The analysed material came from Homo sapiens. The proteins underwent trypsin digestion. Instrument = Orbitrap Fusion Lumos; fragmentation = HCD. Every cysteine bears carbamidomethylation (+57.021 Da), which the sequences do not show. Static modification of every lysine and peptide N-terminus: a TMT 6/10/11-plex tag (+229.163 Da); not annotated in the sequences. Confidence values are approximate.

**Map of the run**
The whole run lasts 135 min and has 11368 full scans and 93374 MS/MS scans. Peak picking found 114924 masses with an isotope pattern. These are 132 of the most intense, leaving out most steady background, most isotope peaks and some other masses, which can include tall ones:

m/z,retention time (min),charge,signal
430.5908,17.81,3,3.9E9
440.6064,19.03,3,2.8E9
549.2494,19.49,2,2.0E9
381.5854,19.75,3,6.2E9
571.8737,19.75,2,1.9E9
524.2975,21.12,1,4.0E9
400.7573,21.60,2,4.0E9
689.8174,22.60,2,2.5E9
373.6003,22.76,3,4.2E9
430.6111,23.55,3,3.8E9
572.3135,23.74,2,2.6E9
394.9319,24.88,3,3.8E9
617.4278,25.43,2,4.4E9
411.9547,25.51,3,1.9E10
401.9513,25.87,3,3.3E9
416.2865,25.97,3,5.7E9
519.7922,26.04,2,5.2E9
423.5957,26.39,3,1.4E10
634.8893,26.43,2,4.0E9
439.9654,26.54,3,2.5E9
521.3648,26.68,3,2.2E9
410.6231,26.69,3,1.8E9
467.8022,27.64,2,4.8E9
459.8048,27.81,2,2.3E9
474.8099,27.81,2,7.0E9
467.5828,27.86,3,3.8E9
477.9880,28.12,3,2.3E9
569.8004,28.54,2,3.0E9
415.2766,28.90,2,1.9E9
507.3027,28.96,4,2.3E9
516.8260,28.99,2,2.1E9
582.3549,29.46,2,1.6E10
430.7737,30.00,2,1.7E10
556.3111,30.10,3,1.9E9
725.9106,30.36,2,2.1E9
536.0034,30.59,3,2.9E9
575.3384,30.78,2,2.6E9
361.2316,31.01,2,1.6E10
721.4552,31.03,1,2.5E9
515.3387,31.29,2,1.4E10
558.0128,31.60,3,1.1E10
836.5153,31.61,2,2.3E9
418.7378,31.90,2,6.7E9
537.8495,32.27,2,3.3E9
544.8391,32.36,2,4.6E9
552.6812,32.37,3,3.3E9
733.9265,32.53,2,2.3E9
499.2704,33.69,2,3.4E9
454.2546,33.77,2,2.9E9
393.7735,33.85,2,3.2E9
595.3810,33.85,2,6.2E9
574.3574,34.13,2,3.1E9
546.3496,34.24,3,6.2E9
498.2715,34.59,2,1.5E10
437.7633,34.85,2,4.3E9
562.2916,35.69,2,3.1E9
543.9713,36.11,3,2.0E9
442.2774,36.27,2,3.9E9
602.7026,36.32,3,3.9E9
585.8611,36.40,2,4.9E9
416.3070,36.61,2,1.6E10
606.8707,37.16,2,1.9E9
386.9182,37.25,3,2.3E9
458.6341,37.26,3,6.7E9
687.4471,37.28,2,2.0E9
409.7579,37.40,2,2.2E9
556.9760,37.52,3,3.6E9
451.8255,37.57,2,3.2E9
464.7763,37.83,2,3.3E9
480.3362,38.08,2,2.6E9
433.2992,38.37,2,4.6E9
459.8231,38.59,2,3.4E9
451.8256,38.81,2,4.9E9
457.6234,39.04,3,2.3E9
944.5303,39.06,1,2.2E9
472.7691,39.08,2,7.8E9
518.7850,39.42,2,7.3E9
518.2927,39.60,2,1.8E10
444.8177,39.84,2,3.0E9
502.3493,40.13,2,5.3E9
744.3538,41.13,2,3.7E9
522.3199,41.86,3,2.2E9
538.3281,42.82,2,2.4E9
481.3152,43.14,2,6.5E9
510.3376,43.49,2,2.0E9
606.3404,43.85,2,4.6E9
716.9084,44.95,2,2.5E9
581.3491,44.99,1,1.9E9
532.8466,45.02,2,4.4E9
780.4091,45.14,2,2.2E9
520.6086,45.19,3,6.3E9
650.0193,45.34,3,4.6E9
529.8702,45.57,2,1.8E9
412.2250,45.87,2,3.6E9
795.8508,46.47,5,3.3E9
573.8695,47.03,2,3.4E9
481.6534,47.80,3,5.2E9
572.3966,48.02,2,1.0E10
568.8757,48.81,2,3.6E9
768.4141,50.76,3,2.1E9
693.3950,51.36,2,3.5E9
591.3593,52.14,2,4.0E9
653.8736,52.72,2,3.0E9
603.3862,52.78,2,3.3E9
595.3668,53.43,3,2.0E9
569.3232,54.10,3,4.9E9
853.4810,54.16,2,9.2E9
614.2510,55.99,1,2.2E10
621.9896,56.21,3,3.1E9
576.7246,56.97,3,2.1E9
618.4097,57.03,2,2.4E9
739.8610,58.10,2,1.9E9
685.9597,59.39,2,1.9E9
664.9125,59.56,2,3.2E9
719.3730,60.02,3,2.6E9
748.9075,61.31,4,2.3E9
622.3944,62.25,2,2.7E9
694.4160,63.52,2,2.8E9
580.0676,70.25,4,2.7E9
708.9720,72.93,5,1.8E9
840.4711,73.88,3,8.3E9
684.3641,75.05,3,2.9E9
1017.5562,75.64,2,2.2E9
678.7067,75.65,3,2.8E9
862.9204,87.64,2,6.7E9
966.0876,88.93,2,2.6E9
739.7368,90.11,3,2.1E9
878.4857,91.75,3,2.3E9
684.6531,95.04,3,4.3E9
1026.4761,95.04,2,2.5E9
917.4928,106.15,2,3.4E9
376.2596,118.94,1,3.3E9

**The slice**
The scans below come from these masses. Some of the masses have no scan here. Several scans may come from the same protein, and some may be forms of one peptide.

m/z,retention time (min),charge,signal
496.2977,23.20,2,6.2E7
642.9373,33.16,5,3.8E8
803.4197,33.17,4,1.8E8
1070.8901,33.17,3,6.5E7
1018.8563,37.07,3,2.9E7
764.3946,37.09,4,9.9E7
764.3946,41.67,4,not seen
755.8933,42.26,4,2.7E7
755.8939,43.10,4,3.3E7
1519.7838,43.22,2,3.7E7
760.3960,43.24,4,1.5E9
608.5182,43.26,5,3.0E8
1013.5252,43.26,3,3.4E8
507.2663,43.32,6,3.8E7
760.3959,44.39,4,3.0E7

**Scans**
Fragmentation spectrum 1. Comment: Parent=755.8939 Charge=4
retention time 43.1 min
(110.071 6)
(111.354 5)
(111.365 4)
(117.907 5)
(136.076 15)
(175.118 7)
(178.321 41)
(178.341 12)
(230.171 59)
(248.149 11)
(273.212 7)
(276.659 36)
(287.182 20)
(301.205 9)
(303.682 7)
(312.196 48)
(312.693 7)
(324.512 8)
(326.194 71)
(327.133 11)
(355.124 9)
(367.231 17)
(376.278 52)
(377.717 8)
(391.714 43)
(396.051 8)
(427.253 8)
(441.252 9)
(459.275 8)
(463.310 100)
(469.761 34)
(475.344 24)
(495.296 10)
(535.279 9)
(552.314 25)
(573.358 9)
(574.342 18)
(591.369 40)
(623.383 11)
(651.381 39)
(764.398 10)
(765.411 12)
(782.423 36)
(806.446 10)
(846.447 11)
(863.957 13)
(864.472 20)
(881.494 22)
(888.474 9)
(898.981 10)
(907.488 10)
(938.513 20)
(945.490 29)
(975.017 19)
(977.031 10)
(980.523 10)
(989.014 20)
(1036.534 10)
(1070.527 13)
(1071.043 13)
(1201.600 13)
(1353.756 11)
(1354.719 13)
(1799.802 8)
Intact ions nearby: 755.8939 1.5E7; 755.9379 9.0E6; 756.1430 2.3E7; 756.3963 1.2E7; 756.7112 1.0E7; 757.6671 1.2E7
What it could be:
* HQGVMVGMGQKDSYVGD[-18.0106]EAQSK 0.75
* HQGVMVGMGQKDSYVGDE[-18.0106]AQSK 0.15
Labelled peaks (first sequence): 376.28 is y1, 463.31 is y2, 591.37 is y3, 888.47 is y6, 945.49 is y7, 367.23 is b1, 495.30 is b2, 248.15 is b2^2, 552.31 is b3, 276.66 is b3^2, 651.38 is b4, 326.19 is b4^2, 782.42 is b5, 391.71 is b5^2, 881.49 is b6, 441.25 is b6^2, 938.51 is b7, 469.76 is b7^2, 535.28 is b8^2, 806.45 is b11^2, 863.96 is b12^2, 907.49 is b13^2, 989.01 is b14^2, 573.36 is y3-18, 574.34 is y3-17, 287.18 is y3-18^2, 864.47 is b6-17, 623.38 is a4, 355.12 is internal GD[-18.0106]EA, 110.07 is immonium H, 136.08 is immonium Y, 230.17 is whole tag

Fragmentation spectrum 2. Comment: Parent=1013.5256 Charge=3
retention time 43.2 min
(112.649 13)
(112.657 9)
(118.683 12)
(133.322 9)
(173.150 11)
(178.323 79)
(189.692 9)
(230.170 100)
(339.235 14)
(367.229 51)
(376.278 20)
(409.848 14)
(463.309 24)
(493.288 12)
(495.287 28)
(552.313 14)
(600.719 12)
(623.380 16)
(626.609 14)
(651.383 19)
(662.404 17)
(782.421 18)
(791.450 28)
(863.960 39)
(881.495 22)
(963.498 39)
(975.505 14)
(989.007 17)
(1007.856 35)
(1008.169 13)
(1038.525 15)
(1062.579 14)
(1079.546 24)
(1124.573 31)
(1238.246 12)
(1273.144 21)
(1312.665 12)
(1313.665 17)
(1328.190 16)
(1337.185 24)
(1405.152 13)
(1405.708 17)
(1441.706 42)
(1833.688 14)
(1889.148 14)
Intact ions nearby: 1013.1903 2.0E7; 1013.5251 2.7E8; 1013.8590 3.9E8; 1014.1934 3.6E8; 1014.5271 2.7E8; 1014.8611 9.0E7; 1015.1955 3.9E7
What it could be:
* HQGVMVGMGQKDSYVGDEAQSK 0.99
Labelled peaks: 376.28 is y1, 463.31 is y2, 662.40 is y4, 791.45 is y5, 963.50 is y7, 1062.58 is y8, 1312.67 is y10, 1079.55 is y16^2, 367.23 is b1, 495.29 is b2, 552.31 is b3, 651.38 is b4, 782.42 is b5, 881.50 is b6, 863.96 is b12^2, 989.01 is b14^2, 1038.53 is b15^2, 1124.57 is b17^2, 339.24 is a1, 623.38 is a4, 1007.86 is precursor-17^3, 230.17 is whole tag, 1313.67 is y10+i

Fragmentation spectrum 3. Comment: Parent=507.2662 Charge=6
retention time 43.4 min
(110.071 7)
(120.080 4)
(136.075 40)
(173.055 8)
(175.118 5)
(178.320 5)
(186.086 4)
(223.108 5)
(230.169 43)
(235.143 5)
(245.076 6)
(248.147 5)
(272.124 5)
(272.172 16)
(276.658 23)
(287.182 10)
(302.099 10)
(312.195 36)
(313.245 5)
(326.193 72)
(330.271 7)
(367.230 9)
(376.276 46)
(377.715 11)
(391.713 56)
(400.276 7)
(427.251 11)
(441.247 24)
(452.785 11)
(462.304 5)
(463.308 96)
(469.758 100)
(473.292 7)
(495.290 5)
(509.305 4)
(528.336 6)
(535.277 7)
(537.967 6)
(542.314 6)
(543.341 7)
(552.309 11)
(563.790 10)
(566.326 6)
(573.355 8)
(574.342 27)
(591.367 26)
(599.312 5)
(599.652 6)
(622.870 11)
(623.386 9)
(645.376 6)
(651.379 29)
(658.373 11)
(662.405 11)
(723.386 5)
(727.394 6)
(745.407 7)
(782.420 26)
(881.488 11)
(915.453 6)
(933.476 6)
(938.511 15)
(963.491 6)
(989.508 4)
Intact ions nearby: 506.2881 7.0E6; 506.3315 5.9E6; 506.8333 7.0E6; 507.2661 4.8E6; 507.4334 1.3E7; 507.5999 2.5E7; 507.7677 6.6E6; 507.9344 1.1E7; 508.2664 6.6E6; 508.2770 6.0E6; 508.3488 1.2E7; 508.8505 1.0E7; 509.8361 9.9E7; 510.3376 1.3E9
The same neutral mass as scan 2, at another charge and at about the same time. Shared peaks include scan 2's b3, b4, b5, b6, y1, y2, y4 and y7.
What it could be:
* HQGVMVGMGQKDSYVGDEAQSK 0.99
Labelled peaks: 376.28 is y1, 463.31 is y2, 591.37 is y3, 662.41 is y4, 963.49 is y7, 367.23 is b1, 495.29 is b2, 248.15 is b2^2, 552.31 is b3, 276.66 is b3^2, 651.38 is b4, 326.19 is b4^2, 782.42 is b5, 391.71 is b5^2, 881.49 is b6, 441.25 is b6^2, 938.51 is b7, 469.76 is b7^2, 535.28 is b8^2, 563.79 is b9^2, 537.97 is b11^3, 573.36 is y3-18, 574.34 is y3-17, 287.18 is y3-18^2, 645.38 is y4-17, 623.39 is a4, 173.06 is internal GD, 186.09 is internal QG, 245.08 is internal DE, 272.12 is internal VGD, 302.10 is internal GDE, 473.29 is internal KD, 658.37 is internal GQKD, 723.39 is internal KDSY, 110.07 is immonium H, 136.08 is immonium Y, 230.17 is whole tag

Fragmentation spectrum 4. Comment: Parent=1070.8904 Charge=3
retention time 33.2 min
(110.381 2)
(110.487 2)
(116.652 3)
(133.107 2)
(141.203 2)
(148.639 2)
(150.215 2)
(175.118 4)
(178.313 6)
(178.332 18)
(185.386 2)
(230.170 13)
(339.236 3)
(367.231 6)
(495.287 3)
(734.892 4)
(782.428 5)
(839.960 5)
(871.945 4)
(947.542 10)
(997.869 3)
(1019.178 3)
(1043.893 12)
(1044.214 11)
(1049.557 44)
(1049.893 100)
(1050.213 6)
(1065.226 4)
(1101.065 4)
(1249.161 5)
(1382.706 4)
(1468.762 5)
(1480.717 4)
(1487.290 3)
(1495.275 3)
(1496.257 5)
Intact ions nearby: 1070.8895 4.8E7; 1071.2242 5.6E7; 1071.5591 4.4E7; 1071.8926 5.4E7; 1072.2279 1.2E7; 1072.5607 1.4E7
Against scan 2, the neutral mass is about 172.09 Da heavier. The peaks in common include that scan's b1, b2 and b5.
What it could be:
* HQGVMVGM[+15.9949]GQKDSYVGDEAQSKR 0.75
* HQGVM[+15.9949]VGMGQKDSYVGDEAQSKR 0.15
Labelled peaks (first sequence): 175.12 is y1, 947.54 is y6, 1468.76 is y11, 734.89 is y11^2, 367.23 is b1, 495.29 is b2, 782.43 is b5, 871.95 is b12^2, 339.24 is a1, 1049.56 is precursor-64^3, 1065.23 is precursor-17^3, 230.17 is whole tag, 1049.89 is precursor-64^3+i

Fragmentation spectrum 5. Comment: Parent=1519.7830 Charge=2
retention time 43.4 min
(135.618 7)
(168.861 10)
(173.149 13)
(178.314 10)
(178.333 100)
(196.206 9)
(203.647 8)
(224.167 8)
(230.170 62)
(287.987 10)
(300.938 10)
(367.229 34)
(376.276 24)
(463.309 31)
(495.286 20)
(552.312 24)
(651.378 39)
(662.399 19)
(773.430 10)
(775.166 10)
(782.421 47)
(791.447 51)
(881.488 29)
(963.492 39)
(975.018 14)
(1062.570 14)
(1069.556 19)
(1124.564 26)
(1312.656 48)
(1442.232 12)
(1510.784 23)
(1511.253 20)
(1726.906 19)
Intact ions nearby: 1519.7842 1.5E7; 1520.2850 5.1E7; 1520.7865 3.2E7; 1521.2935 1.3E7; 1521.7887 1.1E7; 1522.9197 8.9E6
Same neutral mass as scan 3, at another charge and at about the same time. Shared peaks include scan 3's b3, b4, b5, b6, y1, y2, y4 and y7.
What it could be:
* HQGVMVGMGQKDSYVGDEAQSK 0.99
Labelled peaks: 376.28 is y1, 463.31 is y2, 662.40 is y4, 791.45 is y5, 963.49 is y7, 1062.57 is y8, 1312.66 is y10, 367.23 is b1, 495.29 is b2, 552.31 is b3, 651.38 is b4, 782.42 is b5, 881.49 is b6, 1069.56 is b8, 1726.91 is b12, 1124.56 is b17^2, 773.43 is y5-18, 1510.78 is precursor-18^2, 1511.25 is precursor-17^2, 230.17 is whole tag

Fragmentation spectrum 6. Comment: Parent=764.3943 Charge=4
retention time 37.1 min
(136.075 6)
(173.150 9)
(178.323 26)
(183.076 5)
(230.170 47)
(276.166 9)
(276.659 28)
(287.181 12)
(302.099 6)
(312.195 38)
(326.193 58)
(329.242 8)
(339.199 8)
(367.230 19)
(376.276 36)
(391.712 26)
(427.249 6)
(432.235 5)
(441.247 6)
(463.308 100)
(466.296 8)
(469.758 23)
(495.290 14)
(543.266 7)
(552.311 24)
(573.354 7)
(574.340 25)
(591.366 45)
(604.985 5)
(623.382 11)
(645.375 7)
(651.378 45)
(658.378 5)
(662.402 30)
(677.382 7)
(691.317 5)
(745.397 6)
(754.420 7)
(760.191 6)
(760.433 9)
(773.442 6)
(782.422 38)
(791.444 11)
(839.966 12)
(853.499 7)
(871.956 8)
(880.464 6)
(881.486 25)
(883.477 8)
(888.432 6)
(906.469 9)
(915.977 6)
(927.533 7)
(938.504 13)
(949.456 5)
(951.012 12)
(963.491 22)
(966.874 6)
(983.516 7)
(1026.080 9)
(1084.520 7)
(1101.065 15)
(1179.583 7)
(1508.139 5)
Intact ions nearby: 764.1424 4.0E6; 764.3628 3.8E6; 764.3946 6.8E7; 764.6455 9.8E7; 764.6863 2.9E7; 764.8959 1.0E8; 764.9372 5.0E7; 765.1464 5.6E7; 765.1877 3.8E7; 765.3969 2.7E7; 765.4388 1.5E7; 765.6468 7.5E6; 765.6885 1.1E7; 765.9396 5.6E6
Compared with scan 2, this peptide measures about 15.99 Da heavier. Shared peaks include that scan's b4, b5, b6, y1, y2, y4, y5 and y7. Shifted by that mass, divided by the ion's charge: scan 2's b12^2 to 871.96.
What it could be:
* HQGVMVGM[+15.9949]GQKDSYVGDEAQSK 0.99
Labelled peaks: 376.28 is y1, 463.31 is y2, 591.37 is y3, 662.40 is y4, 791.44 is y5, 906.47 is y6, 963.49 is y7, 367.23 is b1, 495.29 is b2, 552.31 is b3, 276.66 is b3^2, 651.38 is b4, 326.19 is b4^2, 782.42 is b5, 391.71 is b5^2, 881.49 is b6, 441.25 is b6^2, 938.50 is b7, 469.76 is b7^2, 871.96 is b12^2, 573.35 is y3-18, 574.34 is y3-17, 287.18 is y3-18^2, 645.38 is y4-17, 773.44 is y5-18, 432.24 is b6-18^2, 623.38 is a4, 754.42 is a5, 302.10 is internal GDE, 136.08 is immonium Y, 230.17 is whole tag

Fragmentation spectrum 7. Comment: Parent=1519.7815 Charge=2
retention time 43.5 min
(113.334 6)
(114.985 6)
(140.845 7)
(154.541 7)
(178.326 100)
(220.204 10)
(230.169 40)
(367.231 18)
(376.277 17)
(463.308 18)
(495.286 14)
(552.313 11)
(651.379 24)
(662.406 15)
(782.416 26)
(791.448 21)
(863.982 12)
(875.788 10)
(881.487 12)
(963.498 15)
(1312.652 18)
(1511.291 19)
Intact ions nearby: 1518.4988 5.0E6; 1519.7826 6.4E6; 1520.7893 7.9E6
Same precursor as scan 5 and at about the same time. Shared peaks include scan 5's b5, b6, y1, y2, y4, y5, y7 and y10.
What it could be:
* HQGVMVGMGQKDSYVGDEAQSK 0.99
Labelled peaks: 376.28 is y1, 463.31 is y2, 662.41 is y4, 791.45 is y5, 963.50 is y7, 1312.65 is y10, 367.23 is b1, 495.29 is b2, 552.31 is b3, 651.38 is b4, 782.42 is b5, 881.49 is b6, 1511.29 is precursor-17^2, 230.17 is whole tag

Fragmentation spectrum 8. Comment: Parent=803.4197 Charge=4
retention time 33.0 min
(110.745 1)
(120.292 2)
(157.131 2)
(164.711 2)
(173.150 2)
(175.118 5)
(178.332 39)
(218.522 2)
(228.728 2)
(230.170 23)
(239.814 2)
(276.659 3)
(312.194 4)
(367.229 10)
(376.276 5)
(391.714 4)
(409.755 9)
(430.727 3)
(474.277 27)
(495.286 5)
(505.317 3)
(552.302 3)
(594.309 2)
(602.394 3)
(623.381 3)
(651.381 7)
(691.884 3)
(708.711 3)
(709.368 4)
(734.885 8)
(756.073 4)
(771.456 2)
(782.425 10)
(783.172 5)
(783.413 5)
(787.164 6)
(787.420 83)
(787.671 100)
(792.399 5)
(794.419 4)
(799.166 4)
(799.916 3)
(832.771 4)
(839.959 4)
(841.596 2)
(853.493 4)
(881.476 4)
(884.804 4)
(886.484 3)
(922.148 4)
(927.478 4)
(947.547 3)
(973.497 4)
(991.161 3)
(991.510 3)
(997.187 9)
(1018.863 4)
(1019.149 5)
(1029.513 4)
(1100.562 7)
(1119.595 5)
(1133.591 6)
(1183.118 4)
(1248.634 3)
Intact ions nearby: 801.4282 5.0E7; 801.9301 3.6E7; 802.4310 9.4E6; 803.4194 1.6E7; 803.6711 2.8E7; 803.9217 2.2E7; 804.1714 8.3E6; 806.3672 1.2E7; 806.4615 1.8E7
Against scan 6, the neutral mass is about 156.10 Da heavier. Shared peaks include scan 6's b1, b2, b3, b3^2, b4, b5, b5^2 and b6. Moved by the same mass: scan 6's y5 to 947.55 (y6 here), y7 to 1119.60 (y8 here).
What it could be:
* HQGVMVGM[+15.9949]GQKDSYVGDEAQSKR 0.98
Labelled peaks: 175.12 is y1, 409.76 is y5^2, 947.55 is y6, 474.28 is y6^2, 1119.60 is y8, 734.89 is y11^2, 792.40 is y12^2, 709.37 is y15^3, 367.23 is b1, 495.29 is b2, 552.30 is b3, 276.66 is b3^2, 651.38 is b4, 782.43 is b5, 391.71 is b5^2, 881.48 is b6, 602.39 is y3-17, 623.38 is a4, 853.49 is a6, 787.42 is precursor-64^4, 799.17 is precursor-17^4, 230.17 is whole tag, 787.67 is precursor-64^4+i

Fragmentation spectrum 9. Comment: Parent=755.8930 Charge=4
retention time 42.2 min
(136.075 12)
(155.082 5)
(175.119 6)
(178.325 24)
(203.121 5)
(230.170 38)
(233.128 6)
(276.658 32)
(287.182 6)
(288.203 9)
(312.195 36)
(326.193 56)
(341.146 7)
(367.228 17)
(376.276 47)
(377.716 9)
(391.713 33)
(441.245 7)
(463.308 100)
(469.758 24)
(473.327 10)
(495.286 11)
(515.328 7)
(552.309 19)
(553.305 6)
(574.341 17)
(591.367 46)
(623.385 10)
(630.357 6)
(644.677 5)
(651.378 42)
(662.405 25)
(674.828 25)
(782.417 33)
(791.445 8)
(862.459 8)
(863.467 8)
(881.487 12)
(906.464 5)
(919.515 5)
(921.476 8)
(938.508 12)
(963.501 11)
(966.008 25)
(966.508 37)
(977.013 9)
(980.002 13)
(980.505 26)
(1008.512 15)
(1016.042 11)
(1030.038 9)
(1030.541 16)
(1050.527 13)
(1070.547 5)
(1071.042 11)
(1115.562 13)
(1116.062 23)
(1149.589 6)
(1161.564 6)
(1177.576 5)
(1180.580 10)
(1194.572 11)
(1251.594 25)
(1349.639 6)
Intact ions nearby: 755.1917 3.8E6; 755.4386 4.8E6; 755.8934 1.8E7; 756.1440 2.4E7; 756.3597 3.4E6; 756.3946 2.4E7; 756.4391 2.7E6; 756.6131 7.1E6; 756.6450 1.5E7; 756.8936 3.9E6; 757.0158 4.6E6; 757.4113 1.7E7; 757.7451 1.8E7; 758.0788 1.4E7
Against scan 7, this peptide measures about 18.01 Da lighter. Recurring here: that scan's b4, b5, b6, y1, y2, y4, y5 and y7.
What it could be:
* HQGVMVGMGQKD[-18.0106]SYVGDEAQSK 0.55
* HQGVMVGMGQKDS[-18.0106]YVGDEAQSK 0.30
Labelled peaks (first sequence): 376.28 is y1, 463.31 is y2, 591.37 is y3, 662.41 is y4, 791.45 is y5, 906.46 is y6, 963.50 is y7, 1070.55 is y16^2, 367.23 is b1, 495.29 is b2, 552.31 is b3, 276.66 is b3^2, 651.38 is b4, 326.19 is b4^2, 782.42 is b5, 391.71 is b5^2, 881.49 is b6, 441.25 is b6^2, 938.51 is b7, 469.76 is b7^2, 980.00 is b14^2, 1115.56 is b17^2, 574.34 is y3-17, 287.18 is y3-18^2, 921.48 is b7-17, 623.39 is a4, 136.08 is immonium Y, 230.17 is whole tag, 980.51 is b14^2+i, 1071.04 is y16^2+i, 1116.06 is b17^2+i

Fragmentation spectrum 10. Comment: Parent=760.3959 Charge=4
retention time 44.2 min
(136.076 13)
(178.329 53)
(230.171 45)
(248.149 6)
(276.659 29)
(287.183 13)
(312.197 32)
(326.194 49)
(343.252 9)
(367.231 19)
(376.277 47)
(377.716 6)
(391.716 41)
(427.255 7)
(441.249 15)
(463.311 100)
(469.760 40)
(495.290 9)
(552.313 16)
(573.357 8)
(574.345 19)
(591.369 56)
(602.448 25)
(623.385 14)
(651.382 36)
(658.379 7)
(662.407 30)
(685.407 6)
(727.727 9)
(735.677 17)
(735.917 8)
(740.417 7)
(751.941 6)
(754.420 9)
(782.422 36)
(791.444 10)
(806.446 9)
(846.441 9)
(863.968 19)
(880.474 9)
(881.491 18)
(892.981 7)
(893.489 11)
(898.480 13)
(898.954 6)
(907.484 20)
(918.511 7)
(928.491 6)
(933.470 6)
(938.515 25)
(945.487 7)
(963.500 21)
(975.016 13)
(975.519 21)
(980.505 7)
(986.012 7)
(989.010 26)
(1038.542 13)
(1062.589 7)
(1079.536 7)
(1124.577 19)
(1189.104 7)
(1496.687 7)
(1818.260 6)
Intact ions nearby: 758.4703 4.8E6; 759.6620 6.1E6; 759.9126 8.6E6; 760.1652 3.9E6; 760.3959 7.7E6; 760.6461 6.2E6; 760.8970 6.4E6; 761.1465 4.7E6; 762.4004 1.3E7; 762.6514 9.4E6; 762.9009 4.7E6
The same neutral mass as scan 2, at another charge. Shared peaks include that scan's b14^2, b15^2, b17^2, y1, y2, y4, y5 and y7.
What it could be:
* HQGVMVGMGQKDSYVGDEAQSK 0.99
Labelled peaks: 376.28 is y1, 463.31 is y2, 591.37 is y3, 662.41 is y4, 791.44 is y5, 963.50 is y7, 892.98 is y12^2, 367.23 is b1, 495.29 is b2, 248.15 is b2^2, 552.31 is b3, 276.66 is b3^2, 651.38 is b4, 326.19 is b4^2, 782.42 is b5, 391.72 is b5^2, 881.49 is b6, 441.25 is b6^2, 938.52 is b7, 469.76 is b7^2, 806.45 is b11^2, 863.97 is b12^2, 907.48 is b13^2, 989.01 is b14^2, 1038.54 is b15^2, 1124.58 is b17^2, 1189.10 is b18^2, 573.36 is y3-18, 574.35 is y3-17, 287.18 is y3-18^2, 945.49 is y7-18, 898.48 is b13-18^2, 980.51 is b14-17^2, 623.39 is a4, 658.38 is internal GQKD, 136.08 is immonium Y, 230.17 is whole tag, 893.49 is y12^2+i

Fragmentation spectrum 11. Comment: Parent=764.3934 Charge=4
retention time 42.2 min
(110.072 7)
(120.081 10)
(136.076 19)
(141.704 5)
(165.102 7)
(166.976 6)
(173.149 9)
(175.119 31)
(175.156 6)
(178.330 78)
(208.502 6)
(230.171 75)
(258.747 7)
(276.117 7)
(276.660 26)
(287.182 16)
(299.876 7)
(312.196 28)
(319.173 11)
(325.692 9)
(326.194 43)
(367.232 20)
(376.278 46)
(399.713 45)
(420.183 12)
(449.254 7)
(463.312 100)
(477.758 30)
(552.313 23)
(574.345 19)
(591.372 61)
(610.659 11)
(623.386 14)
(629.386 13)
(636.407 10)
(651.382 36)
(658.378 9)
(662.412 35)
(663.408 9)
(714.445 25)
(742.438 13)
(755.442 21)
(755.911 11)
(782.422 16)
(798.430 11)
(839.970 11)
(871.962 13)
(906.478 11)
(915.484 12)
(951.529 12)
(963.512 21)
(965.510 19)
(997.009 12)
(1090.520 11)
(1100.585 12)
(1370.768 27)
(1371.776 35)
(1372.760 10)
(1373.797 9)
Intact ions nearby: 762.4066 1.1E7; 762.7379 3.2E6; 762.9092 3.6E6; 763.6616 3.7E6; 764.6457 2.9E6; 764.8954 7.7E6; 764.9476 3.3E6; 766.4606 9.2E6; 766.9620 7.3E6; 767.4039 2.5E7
The same precursor as scan 6, but 5 min later. A modification may sit on another residue here, which would move the fragments between the two sites. The peaks in common include scan 6's b4^2, b12^2, y1, y2, y3, y4, y6 and y7.
What it could be:
* HQGVM[+15.9949]VGMGQKDSYVGDEAQSK 0.98
Labelled peaks: 376.28 is y1, 463.31 is y2, 591.37 is y3, 662.41 is y4, 906.48 is y6, 963.51 is y7, 367.23 is b1, 552.31 is b3, 276.66 is b3^2, 651.38 is b4, 326.19 is b4^2, 399.71 is b5^2, 449.25 is b6^2, 477.76 is b7^2, 871.96 is b12^2, 915.48 is b13^2, 610.66 is b13^3, 997.01 is b14^2, 574.35 is y3-17, 287.18 is y3-18^2, 623.39 is a4, 658.38 is internal GQKD, 110.07 is immonium H, 136.08 is immonium Y, 230.17 is whole tag

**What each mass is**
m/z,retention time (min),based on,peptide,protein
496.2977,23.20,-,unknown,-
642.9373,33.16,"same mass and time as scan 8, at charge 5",HQGVMVGM[+15.9949]GQKDSYVGDEAQSKR,ACTG1 (or a close relative)
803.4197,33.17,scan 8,HQGVMVGM[+15.9949]GQKDSYVGDEAQSKR,ACTG1 (or a close relative)
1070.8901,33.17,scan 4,HQGVMVGM[+15.9949]GQKDSYVGDEAQSKR (site uncertain),ACTG1 (or a close relative)
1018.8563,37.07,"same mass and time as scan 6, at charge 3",HQGVMVGM[+15.9949]GQKDSYVGDEAQSK,ACTG1 (or a close relative)
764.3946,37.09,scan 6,HQGVMVGM[+15.9949]GQKDSYVGDEAQSK,ACTG1 (or a close relative)
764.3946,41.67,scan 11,HQGVM[+15.9949]VGMGQKDSYVGDEAQSK,ACTG1 (or a close relative)
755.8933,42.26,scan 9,HQGVMVGMGQKD[-18.0106]SYVGDEAQSK (site uncertain),ACTG1 (or a close relative)
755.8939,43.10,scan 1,HQGVMVGMGQKDSYVGD[-18.0106]EAQSK (site uncertain),ACTG1 (or a close relative)
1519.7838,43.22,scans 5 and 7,HQGVMVGMGQKDSYVGDEAQSK,ACTG1 (or a close relative)
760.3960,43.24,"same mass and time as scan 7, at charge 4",HQGVMVGMGQKDSYVGDEAQSK,ACTG1 (or a close relative)
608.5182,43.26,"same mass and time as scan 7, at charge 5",HQGVMVGMGQKDSYVGDEAQSK,ACTG1 (or a close relative)
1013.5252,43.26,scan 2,HQGVMVGMGQKDSYVGDEAQSK,ACTG1 (or a close relative)
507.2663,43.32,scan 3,HQGVMVGMGQKDSYVGDEAQSK,ACTG1 (or a close relative)
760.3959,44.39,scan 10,HQGVMVGMGQKDSYVGDEAQSK,ACTG1 (or a close relative)

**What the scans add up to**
- Scans 1, 2, 3, 4, 5, 6, 7, 8, 9, 10 and 11: 2 peptides of Actin, cytoplasmic 2 (ACTG1, P63261). These scans cover residues 40-62 of its 375 residues. Each could also come from a close relative.